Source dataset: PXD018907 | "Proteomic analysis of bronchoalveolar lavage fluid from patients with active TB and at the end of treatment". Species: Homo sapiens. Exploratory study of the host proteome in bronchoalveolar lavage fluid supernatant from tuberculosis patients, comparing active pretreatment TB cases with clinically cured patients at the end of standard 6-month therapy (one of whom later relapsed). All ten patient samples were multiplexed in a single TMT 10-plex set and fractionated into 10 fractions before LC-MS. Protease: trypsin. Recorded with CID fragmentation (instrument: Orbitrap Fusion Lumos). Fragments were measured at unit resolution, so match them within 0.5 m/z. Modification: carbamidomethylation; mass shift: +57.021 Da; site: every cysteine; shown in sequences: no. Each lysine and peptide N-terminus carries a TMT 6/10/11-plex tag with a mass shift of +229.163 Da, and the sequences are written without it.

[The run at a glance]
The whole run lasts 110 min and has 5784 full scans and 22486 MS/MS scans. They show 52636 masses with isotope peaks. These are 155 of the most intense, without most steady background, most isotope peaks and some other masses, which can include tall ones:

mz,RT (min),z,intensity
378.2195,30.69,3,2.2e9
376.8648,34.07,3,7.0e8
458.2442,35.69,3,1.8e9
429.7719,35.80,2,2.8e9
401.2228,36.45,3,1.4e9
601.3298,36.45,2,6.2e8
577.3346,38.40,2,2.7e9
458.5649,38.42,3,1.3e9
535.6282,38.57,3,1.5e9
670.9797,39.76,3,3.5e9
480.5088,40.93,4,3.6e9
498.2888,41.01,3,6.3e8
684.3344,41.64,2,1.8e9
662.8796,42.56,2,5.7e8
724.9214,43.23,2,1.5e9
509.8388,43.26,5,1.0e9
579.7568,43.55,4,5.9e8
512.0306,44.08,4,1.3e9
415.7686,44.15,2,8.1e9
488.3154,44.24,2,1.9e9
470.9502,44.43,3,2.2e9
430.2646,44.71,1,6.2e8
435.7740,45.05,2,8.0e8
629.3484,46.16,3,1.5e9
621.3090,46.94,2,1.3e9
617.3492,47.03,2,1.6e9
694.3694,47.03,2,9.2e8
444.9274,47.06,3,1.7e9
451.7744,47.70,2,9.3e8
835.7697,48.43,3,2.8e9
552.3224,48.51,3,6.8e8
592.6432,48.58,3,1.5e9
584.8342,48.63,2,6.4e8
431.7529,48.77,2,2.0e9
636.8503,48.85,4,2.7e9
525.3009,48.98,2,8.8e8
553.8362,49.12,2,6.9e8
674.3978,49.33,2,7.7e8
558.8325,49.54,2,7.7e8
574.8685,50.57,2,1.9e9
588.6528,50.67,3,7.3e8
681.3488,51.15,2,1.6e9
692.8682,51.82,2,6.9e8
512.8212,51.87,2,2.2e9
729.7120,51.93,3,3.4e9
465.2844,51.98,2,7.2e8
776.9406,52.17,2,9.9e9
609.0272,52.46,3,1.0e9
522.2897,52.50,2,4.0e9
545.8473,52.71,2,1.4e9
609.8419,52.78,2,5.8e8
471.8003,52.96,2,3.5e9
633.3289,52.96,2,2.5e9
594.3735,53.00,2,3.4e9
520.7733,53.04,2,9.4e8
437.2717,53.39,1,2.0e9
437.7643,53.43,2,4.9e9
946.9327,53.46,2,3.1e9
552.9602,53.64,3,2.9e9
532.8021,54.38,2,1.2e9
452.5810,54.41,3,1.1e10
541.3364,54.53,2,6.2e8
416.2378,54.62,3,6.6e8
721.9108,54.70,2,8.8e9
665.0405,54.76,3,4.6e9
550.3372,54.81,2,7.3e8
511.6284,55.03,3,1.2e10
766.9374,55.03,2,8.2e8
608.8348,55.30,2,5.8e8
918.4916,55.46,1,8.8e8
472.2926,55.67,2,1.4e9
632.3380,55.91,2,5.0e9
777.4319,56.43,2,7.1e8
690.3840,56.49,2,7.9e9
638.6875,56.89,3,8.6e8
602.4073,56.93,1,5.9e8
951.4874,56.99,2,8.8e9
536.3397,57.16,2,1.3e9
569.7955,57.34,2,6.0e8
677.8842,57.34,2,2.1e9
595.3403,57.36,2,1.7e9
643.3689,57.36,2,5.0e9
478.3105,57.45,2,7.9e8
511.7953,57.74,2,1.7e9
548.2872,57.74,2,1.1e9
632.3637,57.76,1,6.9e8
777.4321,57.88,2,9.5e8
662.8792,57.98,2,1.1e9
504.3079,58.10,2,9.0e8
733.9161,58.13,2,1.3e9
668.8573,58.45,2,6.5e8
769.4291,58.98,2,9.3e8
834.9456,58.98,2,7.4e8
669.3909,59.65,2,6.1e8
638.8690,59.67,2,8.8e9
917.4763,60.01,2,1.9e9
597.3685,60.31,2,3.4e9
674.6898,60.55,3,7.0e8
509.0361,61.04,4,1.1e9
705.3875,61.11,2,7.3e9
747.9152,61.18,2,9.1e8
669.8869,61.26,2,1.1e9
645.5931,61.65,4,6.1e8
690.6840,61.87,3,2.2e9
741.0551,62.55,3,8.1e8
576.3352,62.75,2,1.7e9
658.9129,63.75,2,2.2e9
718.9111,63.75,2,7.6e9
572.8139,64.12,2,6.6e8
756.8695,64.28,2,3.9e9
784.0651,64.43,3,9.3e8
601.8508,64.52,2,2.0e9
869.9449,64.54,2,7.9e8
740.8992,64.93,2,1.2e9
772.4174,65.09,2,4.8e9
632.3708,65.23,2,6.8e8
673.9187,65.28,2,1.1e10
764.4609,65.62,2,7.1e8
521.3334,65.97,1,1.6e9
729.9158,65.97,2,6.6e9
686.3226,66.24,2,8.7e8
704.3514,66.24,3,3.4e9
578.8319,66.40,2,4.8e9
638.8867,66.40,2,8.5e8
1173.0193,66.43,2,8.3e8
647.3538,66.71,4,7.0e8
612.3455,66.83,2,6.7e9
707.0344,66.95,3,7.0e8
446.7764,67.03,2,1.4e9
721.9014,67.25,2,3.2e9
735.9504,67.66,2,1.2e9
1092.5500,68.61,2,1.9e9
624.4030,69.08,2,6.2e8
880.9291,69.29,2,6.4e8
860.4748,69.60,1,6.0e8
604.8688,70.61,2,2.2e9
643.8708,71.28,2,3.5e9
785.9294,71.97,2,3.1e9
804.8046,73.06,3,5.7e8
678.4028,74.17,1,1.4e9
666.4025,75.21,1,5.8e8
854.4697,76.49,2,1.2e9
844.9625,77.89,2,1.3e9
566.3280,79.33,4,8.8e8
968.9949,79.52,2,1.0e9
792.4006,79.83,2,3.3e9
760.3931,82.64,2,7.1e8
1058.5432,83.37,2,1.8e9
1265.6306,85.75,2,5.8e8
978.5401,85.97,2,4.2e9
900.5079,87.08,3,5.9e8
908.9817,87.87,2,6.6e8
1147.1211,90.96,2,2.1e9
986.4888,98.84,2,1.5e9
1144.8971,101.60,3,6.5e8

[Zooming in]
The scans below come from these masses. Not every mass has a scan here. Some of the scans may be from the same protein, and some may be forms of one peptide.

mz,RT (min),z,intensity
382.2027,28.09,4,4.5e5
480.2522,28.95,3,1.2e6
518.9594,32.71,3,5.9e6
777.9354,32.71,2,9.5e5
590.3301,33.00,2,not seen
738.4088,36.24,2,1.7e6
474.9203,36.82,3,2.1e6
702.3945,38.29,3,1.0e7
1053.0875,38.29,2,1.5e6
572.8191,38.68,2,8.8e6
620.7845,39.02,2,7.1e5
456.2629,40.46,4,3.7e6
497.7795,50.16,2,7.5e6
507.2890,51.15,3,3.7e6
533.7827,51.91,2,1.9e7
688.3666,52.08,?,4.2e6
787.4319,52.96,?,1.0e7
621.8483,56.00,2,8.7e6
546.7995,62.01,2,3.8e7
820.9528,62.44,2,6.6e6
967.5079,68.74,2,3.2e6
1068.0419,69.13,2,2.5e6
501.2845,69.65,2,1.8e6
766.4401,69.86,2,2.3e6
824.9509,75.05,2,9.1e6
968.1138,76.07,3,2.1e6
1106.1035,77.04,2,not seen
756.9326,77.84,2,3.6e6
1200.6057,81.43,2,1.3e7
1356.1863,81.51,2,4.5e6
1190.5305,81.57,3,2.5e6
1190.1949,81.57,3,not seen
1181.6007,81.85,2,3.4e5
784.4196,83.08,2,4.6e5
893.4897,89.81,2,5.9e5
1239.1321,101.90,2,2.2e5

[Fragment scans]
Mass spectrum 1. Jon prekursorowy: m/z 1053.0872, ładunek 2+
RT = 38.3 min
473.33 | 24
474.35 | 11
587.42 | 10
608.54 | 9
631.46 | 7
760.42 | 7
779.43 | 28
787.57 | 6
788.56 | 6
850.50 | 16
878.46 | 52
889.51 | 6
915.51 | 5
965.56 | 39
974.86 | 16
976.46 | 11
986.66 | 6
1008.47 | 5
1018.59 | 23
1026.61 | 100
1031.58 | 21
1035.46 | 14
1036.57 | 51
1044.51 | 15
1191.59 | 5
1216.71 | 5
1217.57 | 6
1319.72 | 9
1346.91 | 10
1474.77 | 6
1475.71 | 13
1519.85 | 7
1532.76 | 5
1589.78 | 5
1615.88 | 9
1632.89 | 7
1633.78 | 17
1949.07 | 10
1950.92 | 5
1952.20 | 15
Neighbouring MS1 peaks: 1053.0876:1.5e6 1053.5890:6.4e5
Fragment annotation:
473.33,y2 +PK
631.46,y4 +GT
760.42,y5 +E
889.51,y6 +E
1018.59,y7 +E
587.42,b1 +K
787.57,b3 +AE
915.51,b5 +GA
986.66,b6 +A
1216.71,b8 +TE
1474.77,b10 +EE
1632.89,b12 +GT
1615.88,b12-NH3
Potential peptides:
  KAEGAATEEEGTPK: 99%
From: Brain acid soluble protein 1 (BASP1, P80723)

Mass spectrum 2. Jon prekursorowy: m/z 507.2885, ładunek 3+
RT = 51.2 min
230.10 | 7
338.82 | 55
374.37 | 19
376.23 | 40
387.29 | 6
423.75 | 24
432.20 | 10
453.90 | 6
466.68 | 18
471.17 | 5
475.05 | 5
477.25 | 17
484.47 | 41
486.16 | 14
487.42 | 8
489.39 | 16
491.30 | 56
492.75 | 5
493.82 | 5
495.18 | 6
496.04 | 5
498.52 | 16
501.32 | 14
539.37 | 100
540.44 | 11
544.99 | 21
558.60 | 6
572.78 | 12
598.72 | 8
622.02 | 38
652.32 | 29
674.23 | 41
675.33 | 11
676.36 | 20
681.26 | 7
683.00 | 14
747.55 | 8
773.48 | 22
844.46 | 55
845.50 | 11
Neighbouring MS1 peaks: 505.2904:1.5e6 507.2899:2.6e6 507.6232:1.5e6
Fragment annotation:
376.23,y1 +K
539.37,y2 +Y
676.36,y3 +H
338.82,y3++
747.55,y4 +A
374.37,y4++
423.75,y5++ +V
544.99,y7++ +LE
432.20,b2 +SD
674.23,b4 +LE
773.48,b5 +V
387.29,b5++
844.46,b6 +A
491.30,b7++ +H
572.78,b8++ +Y
501.32,parent-H2O+++
540.44,y2 iso1
675.33,b4 iso1
845.50,b6 iso1
Potential peptides:
  SDLEVAHYK: 99%
From: Complement component C8 beta chain (C8B, P07358)

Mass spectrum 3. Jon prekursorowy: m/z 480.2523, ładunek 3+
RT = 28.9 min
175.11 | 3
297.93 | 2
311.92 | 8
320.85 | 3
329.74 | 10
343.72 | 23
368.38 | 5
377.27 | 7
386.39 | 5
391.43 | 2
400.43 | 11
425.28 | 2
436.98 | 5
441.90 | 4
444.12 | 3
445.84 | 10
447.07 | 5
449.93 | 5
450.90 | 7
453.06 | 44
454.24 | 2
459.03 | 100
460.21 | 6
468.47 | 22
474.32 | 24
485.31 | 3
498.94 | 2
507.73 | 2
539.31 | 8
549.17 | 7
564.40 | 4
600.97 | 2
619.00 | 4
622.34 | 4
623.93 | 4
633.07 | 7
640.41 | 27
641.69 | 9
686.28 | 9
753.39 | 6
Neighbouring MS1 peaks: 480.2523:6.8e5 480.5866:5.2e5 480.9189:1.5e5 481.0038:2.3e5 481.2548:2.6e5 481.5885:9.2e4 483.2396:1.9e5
Fragment annotation:
175.11,y1 +R
425.28,y3 +LH
539.31,y4 +N
640.41,y5 +T
320.85,y5++
753.39,y6 +L
445.84,y7++ +H
549.17,b3 +M(ox)GD
686.28,b4 +H
343.72,b4++
400.43,b5++ +L
450.90,b6++ +T
507.73,b7++ +N
564.40,b8++ +L
311.92,y2 or y5-H2O++
474.32,parent-H2O+++
Potential peptides:
  M(ox)GDHLTNLHR: 99%
From: Ferritin light chain (FTL, P02792)

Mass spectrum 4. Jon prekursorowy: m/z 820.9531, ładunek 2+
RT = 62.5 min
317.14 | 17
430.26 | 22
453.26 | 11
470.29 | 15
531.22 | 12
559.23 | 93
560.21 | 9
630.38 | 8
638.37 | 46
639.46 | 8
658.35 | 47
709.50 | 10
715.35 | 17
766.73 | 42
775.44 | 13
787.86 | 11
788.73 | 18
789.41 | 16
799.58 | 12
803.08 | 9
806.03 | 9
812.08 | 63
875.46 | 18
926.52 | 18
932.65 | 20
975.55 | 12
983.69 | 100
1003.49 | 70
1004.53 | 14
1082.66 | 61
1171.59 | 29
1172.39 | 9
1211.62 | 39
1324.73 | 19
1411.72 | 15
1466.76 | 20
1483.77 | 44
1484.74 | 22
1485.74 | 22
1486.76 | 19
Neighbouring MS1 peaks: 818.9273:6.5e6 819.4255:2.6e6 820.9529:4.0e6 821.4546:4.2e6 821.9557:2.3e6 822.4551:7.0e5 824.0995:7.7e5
Fragment annotation:
470.29,y4
638.37,y6 +PA
709.50,y7 +A
926.52,y9 +CG
983.69,y10 +G
1082.66,y11 +V
1211.62,y12 +E
1324.73,y13 +L
317.14,b1 +S
430.26,b2 +L
559.23,b3 +E
658.35,b4 +V
715.35,b5 +G
875.46,b6 +C
1003.49,b8 +GA
1171.59,b10 +PA
1466.76,b13 +PVV
453.26,y4-NH3
531.22,a3
630.38,a4
975.55,a8
812.08,parent-H2O++
560.21,b3 iso1
639.46,y6 iso1
1004.53,b8 iso1
1172.39,b10 iso1
Potential peptides:
  SLEVGCGAPAPVVR: 99%
From: Lactoperoxidase (LPO, P22079)

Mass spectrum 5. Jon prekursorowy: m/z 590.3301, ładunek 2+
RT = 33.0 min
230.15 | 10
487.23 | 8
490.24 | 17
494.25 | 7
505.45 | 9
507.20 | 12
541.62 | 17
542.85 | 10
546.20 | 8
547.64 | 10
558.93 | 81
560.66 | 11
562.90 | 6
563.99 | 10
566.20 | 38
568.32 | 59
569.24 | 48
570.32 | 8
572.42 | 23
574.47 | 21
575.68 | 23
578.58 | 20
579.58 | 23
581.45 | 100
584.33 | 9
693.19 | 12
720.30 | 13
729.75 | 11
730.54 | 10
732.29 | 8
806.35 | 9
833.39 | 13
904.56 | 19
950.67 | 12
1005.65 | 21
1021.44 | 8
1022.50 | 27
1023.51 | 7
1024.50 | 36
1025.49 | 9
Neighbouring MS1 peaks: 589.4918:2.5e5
Fragment annotation:
505.45,y5
693.19,y7 +ST
806.35,y8 +L
574.47,b4
732.29,b6 +TG
833.39,b7 +T
904.56,b8 +A
1005.65,b9 +T
546.20,a4
581.45,parent-H2O++
Potential peptides:
  GSLSTGTATR: 99%
From: Sushi domain-containing protein 2 (SUSD2, Q9UGT4)

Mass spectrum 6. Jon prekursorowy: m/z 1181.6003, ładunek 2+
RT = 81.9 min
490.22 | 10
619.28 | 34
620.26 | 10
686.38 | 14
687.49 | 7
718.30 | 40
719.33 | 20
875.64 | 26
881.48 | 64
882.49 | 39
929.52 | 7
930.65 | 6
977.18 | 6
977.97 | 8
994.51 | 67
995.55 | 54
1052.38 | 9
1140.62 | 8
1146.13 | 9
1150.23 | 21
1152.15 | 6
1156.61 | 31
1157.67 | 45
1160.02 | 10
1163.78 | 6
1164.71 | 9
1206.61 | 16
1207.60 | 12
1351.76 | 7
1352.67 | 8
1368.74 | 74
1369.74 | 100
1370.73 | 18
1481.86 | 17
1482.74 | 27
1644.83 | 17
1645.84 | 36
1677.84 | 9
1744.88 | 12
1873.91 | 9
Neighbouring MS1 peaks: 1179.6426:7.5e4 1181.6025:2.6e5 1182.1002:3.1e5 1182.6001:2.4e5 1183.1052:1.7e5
Fragment annotation:
686.38,y6
929.52,y8 +NE
1156.61,y10 +NI
1368.74,y12 +PD
1481.86,y13 +L
1644.83,y14 +Y
490.22,b2 +ME
619.28,b3 +E
718.30,b4 +V
881.48,b5 +Y
994.51,b6 +L
1206.61,b8 +PD
1351.76,y12-NH3
620.26,b3 iso1
687.49,y6 iso1
719.33,b4 iso1
882.49,b5 iso1
995.55,b6 iso1
1207.60,b8 iso1
Potential peptides:
  MEEVYLPDNINEGQVQVR: 90%
From: Prostaglandin reductase 2 (PTGR2, Q8N8N7)

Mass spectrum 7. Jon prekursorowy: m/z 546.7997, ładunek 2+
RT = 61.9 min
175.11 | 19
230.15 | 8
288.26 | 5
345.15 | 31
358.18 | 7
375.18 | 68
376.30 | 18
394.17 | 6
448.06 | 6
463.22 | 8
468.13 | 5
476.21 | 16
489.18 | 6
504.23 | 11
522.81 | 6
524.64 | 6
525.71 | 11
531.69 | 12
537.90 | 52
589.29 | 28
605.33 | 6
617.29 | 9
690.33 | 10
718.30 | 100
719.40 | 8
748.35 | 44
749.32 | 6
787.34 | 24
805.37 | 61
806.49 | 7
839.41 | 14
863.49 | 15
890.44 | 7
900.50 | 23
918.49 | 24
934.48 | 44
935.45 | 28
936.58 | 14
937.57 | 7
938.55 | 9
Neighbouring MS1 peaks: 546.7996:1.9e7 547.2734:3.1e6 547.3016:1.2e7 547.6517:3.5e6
Fragment annotation:
175.11,y1 +R
288.26,y2 +I
375.18,y3 +S
504.23,y4 +E
617.29,y5 +L
748.35,y6 +M
345.15,b1 +D
476.21,b2 +M
589.29,b3 +L
718.30,b4 +E
805.37,b5 +S
918.49,b6 +I
358.18,y3-NH3
787.34,b5-H2O
900.50,b6-H2O
448.06,a2
690.33,a4
890.44,a6
537.90,parent-H2O++
376.30,y3 iso1
719.40,b4 iso1
749.32,y6 iso1
806.49,b5 iso1
Potential peptides:
  DMLESIR: 99%
From: Annexin A2 (ANXA2, P07355) (or a close relative)

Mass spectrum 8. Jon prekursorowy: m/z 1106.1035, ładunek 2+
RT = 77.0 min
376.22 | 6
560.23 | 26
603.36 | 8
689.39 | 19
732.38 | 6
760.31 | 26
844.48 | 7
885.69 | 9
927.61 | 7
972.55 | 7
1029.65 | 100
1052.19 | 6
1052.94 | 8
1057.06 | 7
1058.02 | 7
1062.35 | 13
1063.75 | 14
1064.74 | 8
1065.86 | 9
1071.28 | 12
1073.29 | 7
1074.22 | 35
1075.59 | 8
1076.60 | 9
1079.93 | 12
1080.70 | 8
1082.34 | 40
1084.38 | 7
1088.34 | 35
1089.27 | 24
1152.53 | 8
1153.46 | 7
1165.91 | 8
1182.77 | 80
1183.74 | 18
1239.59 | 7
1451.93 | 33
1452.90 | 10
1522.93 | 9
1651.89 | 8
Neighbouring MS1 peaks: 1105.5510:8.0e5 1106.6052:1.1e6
Fragment annotation:
376.22,y1 +K
603.36,y3 +NL
844.48,y5 +QL
972.55,y6 +Q
1182.77,y8 +PI
1451.93,y11 +PGD
1522.93,y12 +A
1651.89,y13 +E
560.23,b3 +SQD
689.39,b4 +E
760.31,b5 +A
1029.65,b8 +PGD
1239.59,b10 +PI
732.38,a5
1183.74,y8 iso1
1452.90,y11 iso1
Potential peptides:
  SQDEAPGDPIQQLNLK: 99%
From: Fermitin family homolog 3 (FERMT3, Q86UX7)

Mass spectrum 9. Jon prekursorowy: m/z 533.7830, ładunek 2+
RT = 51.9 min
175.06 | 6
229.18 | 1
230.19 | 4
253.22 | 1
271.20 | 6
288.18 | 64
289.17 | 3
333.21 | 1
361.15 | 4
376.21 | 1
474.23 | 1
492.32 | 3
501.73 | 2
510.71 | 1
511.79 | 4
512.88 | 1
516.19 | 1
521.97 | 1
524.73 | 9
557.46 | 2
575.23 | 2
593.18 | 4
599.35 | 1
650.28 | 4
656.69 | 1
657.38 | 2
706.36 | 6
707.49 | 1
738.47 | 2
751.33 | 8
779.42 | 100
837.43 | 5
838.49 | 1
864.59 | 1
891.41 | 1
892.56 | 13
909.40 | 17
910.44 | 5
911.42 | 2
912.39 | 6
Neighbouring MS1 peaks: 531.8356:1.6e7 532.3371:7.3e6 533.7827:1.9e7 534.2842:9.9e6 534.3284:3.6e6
Fragment annotation:
175.06,y1 +R
288.18,y2 +L
706.36,y6
361.15,b1 +M
492.32,b2 +M
593.18,b3 +T
650.28,b4 +G
779.42,b5 +E
892.56,b6 +L
271.20,y2-NH3
751.33,a5
524.73,parent-H2O++
707.49,y6 iso1
Potential peptides:
  MMTGELR: 99%
From: Lactoperoxidase (LPO, P22079)

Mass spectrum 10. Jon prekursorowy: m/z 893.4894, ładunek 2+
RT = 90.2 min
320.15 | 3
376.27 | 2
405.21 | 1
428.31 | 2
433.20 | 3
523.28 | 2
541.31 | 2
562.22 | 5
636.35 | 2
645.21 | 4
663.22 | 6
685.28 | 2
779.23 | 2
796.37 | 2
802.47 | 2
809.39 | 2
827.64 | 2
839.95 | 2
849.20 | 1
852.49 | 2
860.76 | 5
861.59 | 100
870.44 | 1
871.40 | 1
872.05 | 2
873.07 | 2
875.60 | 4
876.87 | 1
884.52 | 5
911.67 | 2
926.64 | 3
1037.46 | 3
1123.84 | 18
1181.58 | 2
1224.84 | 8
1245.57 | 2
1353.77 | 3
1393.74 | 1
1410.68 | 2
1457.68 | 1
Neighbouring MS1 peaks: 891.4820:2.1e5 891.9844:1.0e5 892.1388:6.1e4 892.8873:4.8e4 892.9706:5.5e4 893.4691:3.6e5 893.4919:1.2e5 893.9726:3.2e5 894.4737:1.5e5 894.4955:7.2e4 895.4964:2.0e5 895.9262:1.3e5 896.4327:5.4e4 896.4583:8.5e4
Fragment annotation:
376.27,y1 +K
809.39,b5
1037.46,b7 +LD
1410.68,b10 +M(ox)LI
884.52,parent-H2O++
Potential peptides:
  FESTDLDM(ox)LIK: 35%
From: Nucleobindin-2 (NUCB2, P80303), if the peptide is right

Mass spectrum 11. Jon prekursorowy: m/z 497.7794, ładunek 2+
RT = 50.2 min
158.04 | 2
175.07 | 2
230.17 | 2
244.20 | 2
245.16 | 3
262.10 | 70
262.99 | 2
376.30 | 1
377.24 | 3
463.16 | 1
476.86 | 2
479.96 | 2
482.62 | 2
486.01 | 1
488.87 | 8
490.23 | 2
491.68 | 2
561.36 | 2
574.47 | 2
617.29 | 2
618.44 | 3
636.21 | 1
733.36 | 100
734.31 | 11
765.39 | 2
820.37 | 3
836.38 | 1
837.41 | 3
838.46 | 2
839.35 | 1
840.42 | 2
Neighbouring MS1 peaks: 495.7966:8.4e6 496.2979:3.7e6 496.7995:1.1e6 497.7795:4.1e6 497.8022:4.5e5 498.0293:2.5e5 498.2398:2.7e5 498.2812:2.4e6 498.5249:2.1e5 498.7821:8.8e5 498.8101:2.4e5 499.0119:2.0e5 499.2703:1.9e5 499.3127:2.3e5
Fragment annotation:
175.07,y1 +R
262.10,y2 +S
490.23,b2 +FL
561.36,b3 +A
733.36,b5 +GD
820.37,b6 +S
245.16,y2-NH3
488.87,parent-H2O++
734.31,b5 iso1
Potential peptides:
  FLAGDSR: 99%
From: Lactoperoxidase (LPO, P22079)

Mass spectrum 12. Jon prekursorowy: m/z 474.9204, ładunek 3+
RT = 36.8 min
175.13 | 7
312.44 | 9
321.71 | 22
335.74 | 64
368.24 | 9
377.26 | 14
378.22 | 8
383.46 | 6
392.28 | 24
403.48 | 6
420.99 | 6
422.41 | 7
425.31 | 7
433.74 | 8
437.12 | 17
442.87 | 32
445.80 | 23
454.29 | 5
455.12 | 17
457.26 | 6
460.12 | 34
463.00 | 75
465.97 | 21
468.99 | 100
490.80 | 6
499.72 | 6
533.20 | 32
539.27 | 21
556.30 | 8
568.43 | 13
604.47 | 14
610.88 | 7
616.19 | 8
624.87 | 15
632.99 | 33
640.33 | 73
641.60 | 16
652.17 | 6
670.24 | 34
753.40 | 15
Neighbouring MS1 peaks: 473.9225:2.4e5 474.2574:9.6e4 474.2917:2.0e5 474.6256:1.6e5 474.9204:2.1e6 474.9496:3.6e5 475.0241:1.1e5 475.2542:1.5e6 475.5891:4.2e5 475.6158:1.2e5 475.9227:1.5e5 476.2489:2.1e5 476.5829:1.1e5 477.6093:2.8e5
Against scan 3, this peptide measures about 16.00 Da lighter. Recurring here: that scan's y1, y3, y4, y5, y6 and y7++. Moved by the same mass, divided by the ion's charge: scan 3's b3 to 533.20, b4 to 670.24, b4++ to 335.74, b5++ to 392.28, b6++ to 442.87.
Fragment annotation:
175.13,y1 +R
425.31,y3 +LH
539.27,y4 +N
640.33,y5 +T
753.40,y6 +L
377.26,y6++
445.80,y7++ +H
533.20,b3 +MGD
670.24,b4 +H
335.74,b4++
392.28,b5++ +L
442.87,b6++ +T
499.72,b7++ +N
556.30,b8++ +L
624.87,b9++ +H
368.24,y6-H2O++
433.74,b6-H2O++
490.80,b7-H2O++
468.99,parent-H2O+++
Potential peptides:
  MGDHLTNLHR: 99%
From: Ferritin light chain (FTL, P02792)

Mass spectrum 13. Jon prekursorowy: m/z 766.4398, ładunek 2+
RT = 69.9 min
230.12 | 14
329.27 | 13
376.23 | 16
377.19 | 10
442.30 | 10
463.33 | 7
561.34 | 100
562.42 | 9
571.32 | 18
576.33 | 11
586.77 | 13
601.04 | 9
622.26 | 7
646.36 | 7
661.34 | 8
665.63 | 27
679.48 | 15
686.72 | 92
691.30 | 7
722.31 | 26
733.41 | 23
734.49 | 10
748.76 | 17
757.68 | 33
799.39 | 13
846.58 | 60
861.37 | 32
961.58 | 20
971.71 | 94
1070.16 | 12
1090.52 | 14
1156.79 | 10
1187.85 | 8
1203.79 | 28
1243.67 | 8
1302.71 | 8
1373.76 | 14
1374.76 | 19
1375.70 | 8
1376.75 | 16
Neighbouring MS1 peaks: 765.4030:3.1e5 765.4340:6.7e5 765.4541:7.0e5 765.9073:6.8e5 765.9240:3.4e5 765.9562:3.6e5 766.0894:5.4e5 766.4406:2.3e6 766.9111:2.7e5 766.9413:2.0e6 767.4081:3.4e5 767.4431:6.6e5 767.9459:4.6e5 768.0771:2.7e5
Fragment annotation:
376.23,y1 +K
561.34,y3 +GQ
733.41,y5 +GD
846.58,y6 +L
961.58,y7 +D
1090.52,y8 +E
1203.79,y9 +L
329.27,b1 +V
442.30,b2 +L
571.32,b3 +E
686.72,b4 +D
799.39,b5 +L
971.71,b7 +GD
1156.79,b9 +GQ
757.68,parent-H2O++
562.42,y3 iso1
734.49,y5 iso1
Potential peptides:
  VLEDLGDGQK: 99%
From: Plastin-3 (PLS3, P13797)

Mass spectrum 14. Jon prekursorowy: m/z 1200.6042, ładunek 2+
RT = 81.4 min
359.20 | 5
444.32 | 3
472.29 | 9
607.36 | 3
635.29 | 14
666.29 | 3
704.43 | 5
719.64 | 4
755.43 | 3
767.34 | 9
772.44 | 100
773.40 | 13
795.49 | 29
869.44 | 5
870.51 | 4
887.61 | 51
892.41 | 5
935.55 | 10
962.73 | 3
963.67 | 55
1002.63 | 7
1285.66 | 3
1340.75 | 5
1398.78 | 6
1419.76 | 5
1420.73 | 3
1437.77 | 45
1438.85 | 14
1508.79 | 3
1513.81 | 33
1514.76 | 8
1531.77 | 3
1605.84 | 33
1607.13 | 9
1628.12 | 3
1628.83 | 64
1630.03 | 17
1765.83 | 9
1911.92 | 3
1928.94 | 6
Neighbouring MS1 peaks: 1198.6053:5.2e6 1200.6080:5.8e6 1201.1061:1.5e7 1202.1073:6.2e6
Fragment annotation:
772.44,y7
887.61,y8 +N(deam)
1002.63,y9 +D
1340.75,y12 +PQI
1437.77,y13 +P
719.64,y13++
1508.79,y14 +A
1605.84,y15 +P
1765.83,y16 +C
1928.94,y17 +Y
359.20,b1 +E
472.29,b2 +I
635.29,b3 +Y
795.49,b4 +C
892.41,b5 +P
963.67,b6 +A
1285.66,b9 +PPQ
1398.78,b10 +I
1513.81,b11 +D
1628.83,b12 +N(deam)
755.43,y7-NH3
869.44,y8-H2O
1419.76,y13-H2O
444.32,a2
607.36,a3
767.34,a4
935.55,a6
773.40,y7 iso1
1438.85,y13 iso1
1514.76,b11 iso1
Potential peptides:
  EIYCPAPPQIDN(deam)GIIQGER: 95%
From: Complement decay-accelerating factor (CD55, P08174)

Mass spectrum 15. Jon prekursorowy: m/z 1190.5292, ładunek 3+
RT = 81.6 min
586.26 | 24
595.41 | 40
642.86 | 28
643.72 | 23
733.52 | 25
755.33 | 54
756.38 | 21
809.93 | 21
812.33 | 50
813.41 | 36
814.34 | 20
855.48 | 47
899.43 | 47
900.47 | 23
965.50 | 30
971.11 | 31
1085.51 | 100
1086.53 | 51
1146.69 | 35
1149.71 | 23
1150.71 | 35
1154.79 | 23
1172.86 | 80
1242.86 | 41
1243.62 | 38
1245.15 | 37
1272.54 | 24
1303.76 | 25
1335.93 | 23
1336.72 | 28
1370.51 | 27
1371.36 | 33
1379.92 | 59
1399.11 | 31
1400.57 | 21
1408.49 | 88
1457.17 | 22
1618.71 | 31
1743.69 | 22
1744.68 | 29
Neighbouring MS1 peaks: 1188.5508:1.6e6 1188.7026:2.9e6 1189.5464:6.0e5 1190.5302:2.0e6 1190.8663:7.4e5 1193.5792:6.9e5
Fragment annotation:
755.33,y6
812.33,y7 +G
899.43,y8 +S
1085.51,y9 +W
1400.57,y12 +EGE
1744.68,y15 +N(deam)ND
965.50,b7
595.41,b9++ +HS
733.52,b11++ +IY
971.11,b15++
1242.86,b20++
1335.93,b21++ +W
1379.92,b22++ +S
1408.49,b23++ +G
1618.71,b27++
586.26,b9-H2O++
642.86,b10-H2O++
1370.51,b22-H2O++
1399.11,b23-H2O++
756.38,y6 iso1
900.47,y8 iso1
1086.53,y9 iso1
Potential peptides:
  GFTMIGEHSIYCTVN(deam)NDEGEWSGPPPECR: 50%
  GFTMIGEHSIYCTVNNDEGEWSGPPPECR via the M+1 peak: 25%
  GFTMIGEHSIYCTVNN(deam)DEGEWSGPPPECR: 10%
From: Complement decay-accelerating factor (CD55, P08174)

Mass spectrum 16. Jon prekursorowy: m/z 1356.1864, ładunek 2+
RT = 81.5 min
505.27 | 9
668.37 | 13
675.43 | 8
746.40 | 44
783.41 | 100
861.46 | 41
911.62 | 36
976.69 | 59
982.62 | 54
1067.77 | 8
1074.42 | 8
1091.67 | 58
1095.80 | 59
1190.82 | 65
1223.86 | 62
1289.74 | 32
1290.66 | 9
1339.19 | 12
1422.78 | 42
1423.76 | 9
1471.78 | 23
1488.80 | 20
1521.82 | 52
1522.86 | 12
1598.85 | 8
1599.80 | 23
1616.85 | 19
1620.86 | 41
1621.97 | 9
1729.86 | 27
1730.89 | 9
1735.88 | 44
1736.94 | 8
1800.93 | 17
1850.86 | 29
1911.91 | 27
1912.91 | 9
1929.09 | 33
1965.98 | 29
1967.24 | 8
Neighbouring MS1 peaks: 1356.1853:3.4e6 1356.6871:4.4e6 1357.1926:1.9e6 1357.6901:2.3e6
Fragment annotation:
675.43,y4
746.40,y5 +A
861.46,y6 +D
976.69,y7 +D
1091.67,y8 +D
1190.82,y9 +V
1289.74,y10 +V
1488.80,y12 +QA
1616.85,y13 +Q
1729.86,y14 +L
1800.93,y15 +A
1929.09,y16 +Q
505.27,b2 +QF
668.37,b3 +Y
783.41,b4 +D
911.62,b5 +Q
982.62,b6 +A
1095.80,b7 +L
1223.86,b8 +Q
1422.78,b10 +QA
1521.82,b11 +V
1620.86,b12 +V
1735.88,b13 +D
1850.86,b14 +D
1965.98,b15 +D
1074.42,y8-NH3
1471.78,y12-NH3
1598.85,y13-H2O
1599.80,y13-NH3
1911.91,y16-NH3
1067.77,a7
1290.66,y10 iso1
1423.76,b10 iso1
1522.86,b11 iso1
1621.97,b12 iso1
1730.89,y14 iso1
1736.94,b13 iso1
1912.91,y16-NH3 iso1
Potential peptides:
  QFYDQALQQAVVDDDANNAK: 98%
From: CD81 antigen (CD81, P60033)

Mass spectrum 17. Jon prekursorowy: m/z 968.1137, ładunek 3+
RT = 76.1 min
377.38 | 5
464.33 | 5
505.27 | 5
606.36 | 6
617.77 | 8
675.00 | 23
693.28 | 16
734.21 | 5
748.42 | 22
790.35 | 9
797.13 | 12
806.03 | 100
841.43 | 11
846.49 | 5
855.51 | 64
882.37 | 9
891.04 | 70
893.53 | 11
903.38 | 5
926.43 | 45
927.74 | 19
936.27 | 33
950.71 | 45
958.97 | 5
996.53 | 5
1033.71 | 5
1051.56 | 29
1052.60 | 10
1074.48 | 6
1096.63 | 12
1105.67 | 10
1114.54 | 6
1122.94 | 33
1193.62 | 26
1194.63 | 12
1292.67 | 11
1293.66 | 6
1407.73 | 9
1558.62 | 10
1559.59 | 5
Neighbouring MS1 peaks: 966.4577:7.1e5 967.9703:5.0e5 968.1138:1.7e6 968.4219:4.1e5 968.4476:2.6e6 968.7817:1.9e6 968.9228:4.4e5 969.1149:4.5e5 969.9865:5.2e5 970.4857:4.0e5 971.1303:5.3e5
Fragment annotation:
505.27,y5
606.36,y6 +T
693.28,y7 +S
893.53,y9 +SL
950.71,y10 +G
1051.56,y11 +T
1193.62,y13 +AA
1292.67,y14 +V
1407.73,y15 +D
1114.54,y21++
790.35,b5
464.33,b6++ +H
1074.48,b7 +F
617.77,b8++ +C
675.00,b9++ +N
748.42,b10++ +F
806.03,b11++ +D
855.51,b12++ +V
891.04,b13++ +A
926.43,b14++ +A
1033.71,y11-H2O
846.49,b12-H2O++
996.53,b16-H2O++
1096.63,b18-H2O++
882.37,b13-NH3++ or b13-H2O++
1105.67,b18++ or y21-H2O++
1052.60,y11 iso1
1194.63,y13 iso1
1293.66,y14 iso1
Potential peptides:
  LCGDDHFCNFDVAATGSLSTGTATR: 99%
From: Sushi domain-containing protein 2 (SUSD2, Q9UGT4)

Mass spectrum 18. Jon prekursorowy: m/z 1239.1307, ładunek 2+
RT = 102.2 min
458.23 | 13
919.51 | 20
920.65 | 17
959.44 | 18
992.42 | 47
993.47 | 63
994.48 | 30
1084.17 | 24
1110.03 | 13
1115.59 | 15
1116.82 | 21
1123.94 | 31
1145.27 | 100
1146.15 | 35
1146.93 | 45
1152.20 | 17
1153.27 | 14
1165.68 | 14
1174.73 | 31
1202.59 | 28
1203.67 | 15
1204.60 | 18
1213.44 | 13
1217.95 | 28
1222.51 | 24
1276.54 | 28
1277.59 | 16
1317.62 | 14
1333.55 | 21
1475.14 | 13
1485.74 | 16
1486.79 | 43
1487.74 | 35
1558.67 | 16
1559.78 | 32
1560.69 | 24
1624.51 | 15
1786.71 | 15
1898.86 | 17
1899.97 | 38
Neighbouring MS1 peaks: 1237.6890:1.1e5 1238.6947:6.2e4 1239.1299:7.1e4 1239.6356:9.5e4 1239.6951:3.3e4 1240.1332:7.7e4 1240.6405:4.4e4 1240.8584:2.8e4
Fragment annotation:
919.51,y8
1145.27,y10 +PE
1202.59,y11 +G
1485.74,y13 +PW
458.23,b2 +LD
992.42,b6
1558.67,b11
1146.15,y10 iso1
1203.67,y11 iso1
Potential peptides:
  LDENYQPWGPEPELPLHTL: 60%
From: Lactoperoxidase (LPO, P22079), if the peptide is right

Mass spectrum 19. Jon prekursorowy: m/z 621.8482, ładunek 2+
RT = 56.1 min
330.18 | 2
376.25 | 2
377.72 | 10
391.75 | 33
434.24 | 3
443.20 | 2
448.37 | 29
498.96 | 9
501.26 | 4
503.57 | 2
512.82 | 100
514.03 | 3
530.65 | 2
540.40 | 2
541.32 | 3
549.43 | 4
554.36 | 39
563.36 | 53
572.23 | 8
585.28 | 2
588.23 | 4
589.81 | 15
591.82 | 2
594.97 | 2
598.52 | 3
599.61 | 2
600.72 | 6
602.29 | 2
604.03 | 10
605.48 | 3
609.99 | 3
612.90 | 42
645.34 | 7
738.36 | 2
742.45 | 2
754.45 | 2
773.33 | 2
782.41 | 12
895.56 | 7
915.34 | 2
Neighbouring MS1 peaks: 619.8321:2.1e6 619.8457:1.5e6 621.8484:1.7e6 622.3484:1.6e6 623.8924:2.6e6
Fragment annotation:
742.45,y7
501.26,b3 +SAL
588.23,b4 +S
645.34,b5 +G
782.41,b6 +H
391.75,b6++
895.56,b7 +L
448.37,b7++
512.82,b8++ +E
563.36,b9++ +T
330.18,y3-H2O
443.20,y4-H2O
754.45,a6
612.90,parent-H2O++
Potential peptides:
  SALSGHLETV: 99%
From: Annexin A2 (ANXA2, P07355) (or a close relative)

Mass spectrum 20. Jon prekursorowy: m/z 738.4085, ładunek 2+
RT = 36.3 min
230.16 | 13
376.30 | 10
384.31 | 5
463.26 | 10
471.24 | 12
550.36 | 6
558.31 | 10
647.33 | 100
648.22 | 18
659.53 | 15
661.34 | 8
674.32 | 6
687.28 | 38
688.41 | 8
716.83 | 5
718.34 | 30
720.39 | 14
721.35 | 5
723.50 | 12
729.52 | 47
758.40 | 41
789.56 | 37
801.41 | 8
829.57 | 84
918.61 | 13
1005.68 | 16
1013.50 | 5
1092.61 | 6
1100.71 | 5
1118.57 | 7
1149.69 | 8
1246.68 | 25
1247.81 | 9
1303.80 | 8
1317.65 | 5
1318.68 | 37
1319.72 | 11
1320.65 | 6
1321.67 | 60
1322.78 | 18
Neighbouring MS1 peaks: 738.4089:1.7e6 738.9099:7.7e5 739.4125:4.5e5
Fragment annotation:
376.30,y1 +K
463.26,y2 +S
550.36,y3 +S
647.33,y4 +P
718.34,y5 +A
789.56,y6 +A
918.61,y7 +E
1005.68,y8 +S
1092.61,y9 +S
1149.69,y10 +G
384.31,b2 +PG
471.24,b3 +S
558.31,b4 +S
687.28,b5 +E
758.40,b6 +A
829.57,b7 +A
1013.50,b9 +PS
1100.71,b10 +S
801.41,a7
729.52,parent-H2O++
648.22,y4 iso1
688.41,b5 iso1
Potential peptides:
  PGSSEAAPSSK: 99%
From: Brain acid soluble protein 1 (BASP1, P80723)

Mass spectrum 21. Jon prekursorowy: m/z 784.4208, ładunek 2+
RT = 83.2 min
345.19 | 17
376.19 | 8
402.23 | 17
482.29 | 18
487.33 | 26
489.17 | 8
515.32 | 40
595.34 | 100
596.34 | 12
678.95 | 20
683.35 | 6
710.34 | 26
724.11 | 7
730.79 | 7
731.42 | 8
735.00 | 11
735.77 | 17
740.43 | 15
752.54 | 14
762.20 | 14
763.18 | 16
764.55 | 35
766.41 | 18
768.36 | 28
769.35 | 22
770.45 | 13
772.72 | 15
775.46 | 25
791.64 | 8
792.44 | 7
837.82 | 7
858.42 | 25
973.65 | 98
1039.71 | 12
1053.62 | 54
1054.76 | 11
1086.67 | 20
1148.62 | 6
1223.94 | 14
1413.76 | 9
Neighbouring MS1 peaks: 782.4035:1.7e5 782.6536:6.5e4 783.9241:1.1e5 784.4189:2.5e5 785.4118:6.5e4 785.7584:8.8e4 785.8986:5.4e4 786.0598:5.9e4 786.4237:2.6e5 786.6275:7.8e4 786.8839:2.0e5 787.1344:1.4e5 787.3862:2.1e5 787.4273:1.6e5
Fragment annotation:
482.29,y4
595.34,y5 +I
710.34,y6 +D
1053.62,y9 +PMD
345.19,b1 +D
402.23,b2 +G
515.32,b3 +I
858.42,b6 +PMD
973.65,b7 +D
1086.67,b8 +I
1148.62,y10-H2O
487.33,a3
775.46,parent-H2O++
596.34,y5 iso1
1054.76,y9 iso1
Potential peptides:
  DGIPMDDIPPLR: 99%
From: Mucin-15 (MUC15, Q8N387)

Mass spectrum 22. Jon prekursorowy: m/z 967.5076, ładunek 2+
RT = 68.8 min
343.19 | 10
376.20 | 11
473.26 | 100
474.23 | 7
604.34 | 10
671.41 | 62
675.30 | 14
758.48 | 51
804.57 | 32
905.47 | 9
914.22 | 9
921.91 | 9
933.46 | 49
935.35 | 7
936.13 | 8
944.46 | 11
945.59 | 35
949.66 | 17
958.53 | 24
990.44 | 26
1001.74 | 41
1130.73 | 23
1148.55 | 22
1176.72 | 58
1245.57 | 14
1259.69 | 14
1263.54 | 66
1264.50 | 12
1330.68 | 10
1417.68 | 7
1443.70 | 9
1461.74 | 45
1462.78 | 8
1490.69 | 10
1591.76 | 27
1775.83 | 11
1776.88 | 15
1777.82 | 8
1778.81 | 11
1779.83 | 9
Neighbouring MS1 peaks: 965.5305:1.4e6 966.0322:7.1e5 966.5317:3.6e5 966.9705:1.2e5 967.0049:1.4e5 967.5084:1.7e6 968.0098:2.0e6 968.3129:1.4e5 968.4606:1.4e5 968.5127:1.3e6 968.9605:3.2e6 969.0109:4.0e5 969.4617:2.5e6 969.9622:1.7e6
Fragment annotation:
376.20,y1 +K
473.26,y2 +P
671.41,y4 +PT
758.48,y5 +S
944.46,y6 +W
1001.74,y7 +G
1130.73,y8 +E
1259.69,y9 +E
1330.68,y10 +A
1490.69,y11 +C
1591.76,y12 +T
343.19,b1 +I
604.34,b3 +TC
675.30,b4 +A
804.57,b5 +E
933.46,b6 +E
990.44,b7 +G
1176.72,b8 +W
1263.54,b9 +S
1461.74,b11 +PT
1245.57,b9-H2O
1443.70,b11-H2O
905.47,a6
1148.55,a8
958.53,parent-H2O++
474.23,y2 iso1
1264.50,b9 iso1
1462.78,b11 iso1
Potential peptides:
  ITCAEEGWSPTPK: 99%
From: Complement factor H-related protein 2 (CFHR2, P36980)

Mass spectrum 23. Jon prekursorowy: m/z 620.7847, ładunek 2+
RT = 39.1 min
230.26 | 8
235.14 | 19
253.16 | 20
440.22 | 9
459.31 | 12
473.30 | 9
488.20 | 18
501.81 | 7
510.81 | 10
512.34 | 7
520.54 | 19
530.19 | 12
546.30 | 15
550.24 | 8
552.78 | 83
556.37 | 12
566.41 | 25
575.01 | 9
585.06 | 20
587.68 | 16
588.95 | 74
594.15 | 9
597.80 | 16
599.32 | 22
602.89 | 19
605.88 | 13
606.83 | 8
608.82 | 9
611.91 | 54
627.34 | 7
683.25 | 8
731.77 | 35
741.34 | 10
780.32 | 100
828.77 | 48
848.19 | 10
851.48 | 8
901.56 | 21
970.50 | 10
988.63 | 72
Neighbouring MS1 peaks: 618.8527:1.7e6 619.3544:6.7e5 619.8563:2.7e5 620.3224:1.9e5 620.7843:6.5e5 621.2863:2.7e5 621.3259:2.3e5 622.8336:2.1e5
Fragment annotation:
253.16,y2 +PH
848.19,y8
556.37,b2 +YY
627.34,b3 +A
741.34,b5 +GG
901.56,b6 +C
988.63,b7 +S
235.14,y2-H2O
970.50,b7-H2O
599.32,a3
611.91,parent-H2O++
Potential peptides:
  YYAGGCSPH: 99%
From: Complement component C8 beta chain (C8B, P07358)

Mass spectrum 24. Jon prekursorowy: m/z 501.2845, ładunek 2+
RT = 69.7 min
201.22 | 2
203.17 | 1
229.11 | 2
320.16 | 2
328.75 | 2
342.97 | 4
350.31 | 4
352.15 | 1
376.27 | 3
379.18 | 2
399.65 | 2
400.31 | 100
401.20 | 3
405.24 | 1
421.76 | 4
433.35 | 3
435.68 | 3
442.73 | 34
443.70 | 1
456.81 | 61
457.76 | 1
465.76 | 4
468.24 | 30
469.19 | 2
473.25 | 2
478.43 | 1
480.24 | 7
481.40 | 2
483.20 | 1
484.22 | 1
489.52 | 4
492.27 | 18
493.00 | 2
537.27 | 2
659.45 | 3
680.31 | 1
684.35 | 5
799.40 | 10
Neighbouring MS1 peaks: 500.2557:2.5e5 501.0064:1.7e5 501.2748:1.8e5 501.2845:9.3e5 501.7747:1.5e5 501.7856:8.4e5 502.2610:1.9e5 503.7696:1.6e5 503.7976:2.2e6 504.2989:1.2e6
Fragment annotation:
480.24,b2 +IH
684.35,b4 +GF
799.40,b5 +D
400.31,b5++
456.81,b6++ +L
492.27,parent-H2O++
481.40,b2 iso1
Potential peptides:
  IHGFDLA: 98%
From: Lactoperoxidase (LPO, P22079)

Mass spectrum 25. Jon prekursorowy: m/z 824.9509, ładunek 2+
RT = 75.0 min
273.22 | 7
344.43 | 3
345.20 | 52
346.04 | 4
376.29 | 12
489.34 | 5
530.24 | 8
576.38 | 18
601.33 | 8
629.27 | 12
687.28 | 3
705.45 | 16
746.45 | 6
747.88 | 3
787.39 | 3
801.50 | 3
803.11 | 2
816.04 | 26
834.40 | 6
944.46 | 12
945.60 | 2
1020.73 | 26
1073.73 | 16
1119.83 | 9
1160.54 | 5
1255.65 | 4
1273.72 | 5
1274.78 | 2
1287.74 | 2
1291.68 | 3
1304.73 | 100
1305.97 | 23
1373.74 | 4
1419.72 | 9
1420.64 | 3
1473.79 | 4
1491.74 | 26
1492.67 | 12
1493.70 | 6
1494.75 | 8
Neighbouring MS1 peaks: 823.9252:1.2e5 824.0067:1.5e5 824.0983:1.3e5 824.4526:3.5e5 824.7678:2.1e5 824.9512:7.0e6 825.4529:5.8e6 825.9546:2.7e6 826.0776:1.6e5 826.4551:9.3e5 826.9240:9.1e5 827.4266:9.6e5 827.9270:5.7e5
Fragment annotation:
376.29,y1 +K
489.34,y2 +L
576.38,y3 +S
705.45,y4 +E
834.40,y5 +E
1020.73,y6 +W
1304.73,y9 +GQV
345.20,b1 +N(deam)
530.24,b3 +GQ
629.27,b4 +V
944.46,b6 +WE
1160.54,b8 +ES
1273.72,b9 +L
1287.74,y9-NH3
1255.65,b9-H2O
601.33,a4
787.39,a5
816.04,parent-H2O++
945.60,b6 iso1
1274.78,b9 iso1
Potential peptides:
  N(deam)GQVWEESLK: 98%
From: Lactoperoxidase (LPO, P22079)

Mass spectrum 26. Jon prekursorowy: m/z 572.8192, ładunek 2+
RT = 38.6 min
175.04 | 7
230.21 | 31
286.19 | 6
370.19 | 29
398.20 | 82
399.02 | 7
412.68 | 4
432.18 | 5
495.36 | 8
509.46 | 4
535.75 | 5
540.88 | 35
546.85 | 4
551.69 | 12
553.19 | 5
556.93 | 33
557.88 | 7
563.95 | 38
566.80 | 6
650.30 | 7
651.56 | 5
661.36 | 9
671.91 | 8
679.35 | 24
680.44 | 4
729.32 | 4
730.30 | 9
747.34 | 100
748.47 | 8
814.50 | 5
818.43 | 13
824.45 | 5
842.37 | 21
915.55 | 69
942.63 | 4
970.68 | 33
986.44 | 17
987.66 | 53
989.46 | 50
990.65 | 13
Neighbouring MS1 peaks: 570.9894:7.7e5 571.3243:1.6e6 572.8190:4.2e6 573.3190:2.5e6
Fragment annotation:
175.04,y1 +R
553.19,y4 +SYQ
650.30,y5 +P
747.34,y6 +P
818.43,y7 +A
398.20,b2 +PA
495.36,b3 +P
679.35,b5 +PS
842.37,b6 +Y
286.19,y2-NH3
729.32,y6-H2O
730.30,y6-NH3
661.36,b5-H2O
824.45,b6-H2O
370.19,a2
814.50,a6
563.95,parent-H2O++
399.02,b2 iso1
680.44,b5 iso1
748.47,y6 iso1
Potential peptides:
  PAPPSYQR: 99%
From: Sushi domain-containing protein 2 (SUSD2, Q9UGT4)

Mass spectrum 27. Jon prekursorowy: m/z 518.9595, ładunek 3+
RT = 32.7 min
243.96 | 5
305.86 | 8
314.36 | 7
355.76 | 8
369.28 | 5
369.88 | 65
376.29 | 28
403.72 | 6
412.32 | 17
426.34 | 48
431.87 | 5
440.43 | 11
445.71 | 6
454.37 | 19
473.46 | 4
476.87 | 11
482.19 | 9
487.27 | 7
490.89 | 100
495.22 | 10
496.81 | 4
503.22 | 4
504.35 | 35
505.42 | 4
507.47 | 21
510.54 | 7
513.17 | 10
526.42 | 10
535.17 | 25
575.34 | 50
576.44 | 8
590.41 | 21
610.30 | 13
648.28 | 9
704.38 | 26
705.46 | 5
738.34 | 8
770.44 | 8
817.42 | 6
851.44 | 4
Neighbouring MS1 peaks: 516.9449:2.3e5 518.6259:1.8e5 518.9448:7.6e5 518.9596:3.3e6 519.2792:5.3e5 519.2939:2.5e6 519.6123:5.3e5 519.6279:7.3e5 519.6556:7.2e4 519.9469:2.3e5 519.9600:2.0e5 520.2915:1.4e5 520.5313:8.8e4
Fragment annotation:
376.29,y1 +K
504.35,y2 +Q
575.34,y3 +A
704.38,y4 +E
817.42,y5 +L
473.46,y6++ +Q
495.22,b2 +QH
610.30,b3 +D
305.86,b3++
738.34,b4 +Q
369.88,b4++
851.44,b5 +L
426.34,b5++
490.89,b6++ +E
526.42,b7++ +A
487.27,y2-NH3
482.19,b6-NH3++ or b6-H2O++
590.41,b8++ or y8-H2O++
513.17,parent-H2O+++
505.42,y2 iso1
576.44,y3 iso1
705.46,y4 iso1
Potential peptides:
  QHDQLEAQK: 99%
From: Nucleobindin-2 (NUCB2, P80303)

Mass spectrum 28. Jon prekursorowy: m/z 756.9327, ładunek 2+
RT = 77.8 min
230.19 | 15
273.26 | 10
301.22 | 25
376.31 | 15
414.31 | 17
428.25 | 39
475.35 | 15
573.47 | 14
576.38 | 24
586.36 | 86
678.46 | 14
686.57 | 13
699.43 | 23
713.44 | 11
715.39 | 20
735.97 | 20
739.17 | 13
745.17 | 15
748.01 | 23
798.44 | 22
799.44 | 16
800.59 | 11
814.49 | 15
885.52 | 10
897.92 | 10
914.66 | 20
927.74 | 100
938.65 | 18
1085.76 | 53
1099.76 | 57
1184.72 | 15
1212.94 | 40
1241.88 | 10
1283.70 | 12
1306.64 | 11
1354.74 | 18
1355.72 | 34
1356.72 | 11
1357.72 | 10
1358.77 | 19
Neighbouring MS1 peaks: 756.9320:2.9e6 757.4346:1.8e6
Fragment annotation:
428.25,y4
715.39,y7 +SAE
814.49,y8 +V
927.74,y9 +L
1099.76,y11 +GD
301.22,b1 +A
414.31,b2 +I
586.36,b4 +GD
699.43,b5 +L
798.44,b6 +V
885.52,b7 +S
1085.76,b9 +AE
1184.72,b10 +V
938.65,b8-H2O
273.26,a1
748.01,parent-H2O++
Potential peptides:
  AIGDLVSAEVGPR: 99%
From: Aminopeptidase B (RNPEP, Q9H4A4)

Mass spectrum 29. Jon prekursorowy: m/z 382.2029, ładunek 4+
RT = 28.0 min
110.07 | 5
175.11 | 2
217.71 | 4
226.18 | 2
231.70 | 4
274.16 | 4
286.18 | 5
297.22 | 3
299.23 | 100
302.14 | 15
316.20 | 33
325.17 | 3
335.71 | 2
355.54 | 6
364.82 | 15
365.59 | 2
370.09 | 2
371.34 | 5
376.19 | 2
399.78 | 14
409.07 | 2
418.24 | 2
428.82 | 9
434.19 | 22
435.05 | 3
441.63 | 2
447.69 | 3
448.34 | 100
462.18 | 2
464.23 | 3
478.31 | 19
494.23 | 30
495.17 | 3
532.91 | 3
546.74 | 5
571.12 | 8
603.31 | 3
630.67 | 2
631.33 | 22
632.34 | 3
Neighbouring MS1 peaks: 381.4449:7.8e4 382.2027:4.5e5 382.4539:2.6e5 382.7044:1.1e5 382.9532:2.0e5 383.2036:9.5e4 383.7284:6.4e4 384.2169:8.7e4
Fragment annotation:
175.11,y1 +R
274.16,y2 +V
434.19,y3 +C
286.18,y4++ +H
371.34,y6++ +AV
399.78,y7++ +G
448.34,y8++ +P
299.23,y8+++
494.23,b2 +TY
631.33,b3 +H
316.20,b3++
428.82,b6++ +PGA
478.31,b7++ +V
546.74,b8++ +H
603.31,a3
364.82,b4++ or b8+++
110.07,imm H
435.05,y3 iso1
495.17,b2 iso1
632.34,b3 iso1
Potential peptides:
  TYHPGAVHCVR: 99%
From: Sushi domain-containing protein 2 (SUSD2, Q9UGT4)

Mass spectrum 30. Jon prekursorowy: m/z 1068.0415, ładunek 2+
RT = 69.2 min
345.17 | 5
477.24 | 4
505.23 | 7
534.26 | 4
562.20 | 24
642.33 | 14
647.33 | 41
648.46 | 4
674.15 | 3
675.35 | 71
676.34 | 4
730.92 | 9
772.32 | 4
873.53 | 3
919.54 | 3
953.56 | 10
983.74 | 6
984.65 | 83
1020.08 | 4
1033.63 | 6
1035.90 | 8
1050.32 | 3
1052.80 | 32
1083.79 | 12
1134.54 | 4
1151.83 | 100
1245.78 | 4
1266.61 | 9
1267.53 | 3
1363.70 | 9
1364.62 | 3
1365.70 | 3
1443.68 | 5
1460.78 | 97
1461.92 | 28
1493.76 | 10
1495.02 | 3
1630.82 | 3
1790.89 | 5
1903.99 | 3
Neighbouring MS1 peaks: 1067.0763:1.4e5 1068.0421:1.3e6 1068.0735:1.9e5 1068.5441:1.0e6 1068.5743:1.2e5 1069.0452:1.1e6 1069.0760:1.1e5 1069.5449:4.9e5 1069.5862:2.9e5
Fragment annotation:
642.33,y6
1052.80,y10
1151.83,y11 +V
1266.61,y12 +D
1363.70,y13 +P
1460.78,y14 +P
730.92,y14++
1630.82,y16 +GL
1790.89,y17 +C
345.17,b1 +D
505.23,b2 +C
562.20,b3 +G
675.35,b4 +L
772.32,b5 +P
984.65,b7 +PD
1083.79,b8 +V
1365.70,b11 +PNA
1493.76,b12 +Q
1903.99,b16
1134.54,y11-NH3
1443.68,y14-NH3
477.24,a2
534.26,a3
647.33,a4
676.34,b4 iso1
1267.53,y12 iso1
1364.62,y13 iso1
1461.92,y14 iso1
Potential peptides:
  DCGLPPDVPNAQPALEGR: 99%
From: Complement decay-accelerating factor (CD55, P08174)

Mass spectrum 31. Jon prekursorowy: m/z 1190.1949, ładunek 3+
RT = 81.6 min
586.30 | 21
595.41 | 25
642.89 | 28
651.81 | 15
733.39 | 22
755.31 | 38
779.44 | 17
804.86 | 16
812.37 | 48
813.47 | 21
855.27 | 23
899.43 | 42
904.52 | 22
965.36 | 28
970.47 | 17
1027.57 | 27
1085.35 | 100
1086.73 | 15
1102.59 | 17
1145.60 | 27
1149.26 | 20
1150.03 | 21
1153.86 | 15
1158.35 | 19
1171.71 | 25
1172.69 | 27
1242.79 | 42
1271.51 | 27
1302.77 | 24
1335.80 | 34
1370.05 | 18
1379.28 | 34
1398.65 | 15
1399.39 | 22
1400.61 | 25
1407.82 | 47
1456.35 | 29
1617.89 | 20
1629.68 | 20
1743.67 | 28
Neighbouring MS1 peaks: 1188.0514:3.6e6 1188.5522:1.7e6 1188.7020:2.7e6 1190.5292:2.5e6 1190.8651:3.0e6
Fragment annotation:
755.31,y6
812.37,y7 +G
899.43,y8 +S
1271.51,y11 +GEW
1400.61,y12 +E
1629.68,y14 +ND
1743.67,y15 +N
779.44,b5
965.36,b7 +GE
1102.59,b8 +H
595.41,b9++ +S
651.81,b10++ +I
733.39,b11++ +Y
970.47,b15++
1027.57,b16++ +N
1242.79,b20++
1335.80,b21++ +W
1379.28,b22++ +S
1407.82,b23++ +G
1456.35,b24++ +P
1617.89,b27++ +PPE
904.52,b14-H2O++
1370.05,b22-H2O++
1398.65,b23-H2O++
1085.35,y9 or b17++
1302.77,y22++ or b10
Potential peptides:
  GFTMIGEHSIYCTVNNDEGEWSGPPPECR: 99%
From: Complement decay-accelerating factor (CD55, P08174)

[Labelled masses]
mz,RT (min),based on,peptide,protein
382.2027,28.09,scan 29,TYHPGAVHCVR,SUSD2
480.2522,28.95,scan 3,M(ox)GDHLTNLHR,FTL
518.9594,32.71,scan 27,QHDQLEAQK,NUCB2
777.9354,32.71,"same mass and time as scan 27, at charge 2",QHDQLEAQK,NUCB2
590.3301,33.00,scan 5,GSLSTGTATR,SUSD2
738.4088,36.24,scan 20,PGSSEAAPSSK,BASP1
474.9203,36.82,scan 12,MGDHLTNLHR,FTL
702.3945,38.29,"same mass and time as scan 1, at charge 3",KAEGAATEEEGTPK,BASP1
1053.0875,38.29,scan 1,KAEGAATEEEGTPK,BASP1
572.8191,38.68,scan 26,PAPPSYQR,SUSD2
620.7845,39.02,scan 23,YYAGGCSPH,C8B
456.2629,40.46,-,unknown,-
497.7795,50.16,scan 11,FLAGDSR,LPO
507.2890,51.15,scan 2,SDLEVAHYK,C8B
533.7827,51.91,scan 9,MMTGELR,LPO
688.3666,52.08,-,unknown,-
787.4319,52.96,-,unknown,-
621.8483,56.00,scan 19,SALSGHLETV,ANXA2 (or a close relative)
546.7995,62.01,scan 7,DMLESIR,ANXA2 (or a close relative)
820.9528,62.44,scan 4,SLEVGCGAPAPVVR,LPO
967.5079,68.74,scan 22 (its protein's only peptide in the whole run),ITCAEEGWSPTPK,CFHR2 (rests on one peptide)
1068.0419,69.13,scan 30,DCGLPPDVPNAQPALEGR,CD55
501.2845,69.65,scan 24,IHGFDLA,LPO
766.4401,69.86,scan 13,VLEDLGDGQK,PLS3
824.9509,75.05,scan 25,N(deam)GQVWEESLK,LPO
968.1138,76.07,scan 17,LCGDDHFCNFDVAATGSLSTGTATR,SUSD2
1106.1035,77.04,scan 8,SQDEAPGDPIQQLNLK,FERMT3
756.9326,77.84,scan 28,AIGDLVSAEVGPR,RNPEP
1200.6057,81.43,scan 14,EIYCPAPPQIDN(deam)GIIQGER,CD55
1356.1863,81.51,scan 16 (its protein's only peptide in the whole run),QFYDQALQQAVVDDDANNAK,CD81 (rests on one peptide)
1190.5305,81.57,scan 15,GFTMIGEHSIYCTVN(deam)NDEGEWSGPPPECR (modification uncertain),CD55
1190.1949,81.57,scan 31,GFTMIGEHSIYCTVNNDEGEWSGPPPECR,CD55
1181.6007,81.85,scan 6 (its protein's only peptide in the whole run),MEEVYLPDNINEGQVQVR,PTGR2 (rests on one peptide)
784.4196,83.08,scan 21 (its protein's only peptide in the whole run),DGIPMDDIPPLR,MUC15 (rests on one peptide)
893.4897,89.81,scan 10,FESTDLDM(ox)LIK (only a guess),"NUCB2, if the peptide is right"
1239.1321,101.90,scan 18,LDENYQPWGPEPELPLHTL (uncertain),"LPO, if the peptide is right"

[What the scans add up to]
- Scans 1 and 20: 2 peptides of Brain acid soluble protein 1 (BASP1, P80723). These scans cover residues 25-38 and 174-184 of its 227 residues.
- Scans 2 and 23: 2 peptides of Complement component C8 beta chain (C8B, P07358). These scans cover residues 195-203 and 297-305 of its 591 residues.
- Scans 4, 9, 11, 24 and 25: 5 peptides of Lactoperoxidase (LPO, P22079). These scans cover residues 87-96, 118-131, 366-372, 529-535 and 545-551 of its 712 residues. Scan 18 may belong here too.
- Scans 5, 17, 26 and 29: 4 peptides of Sushi domain-containing protein 2 (SUSD2, Q9UGT4). These scans cover residues 236-243, 342-352 and 682-706 of its 822 residues.
- Scans 7 and 19: 2 peptides of Annexin A2 (ANXA2, P07355). These scans cover residues 89-98 and 239-245 of its 339 residues. Each could also come from a close relative.
- Scans 14, 15, 30 and 31: 3 peptides of Complement decay-accelerating factor (CD55, P08174). These scans cover residues 35-52, 222-240 and 256-284 of its 381 residues.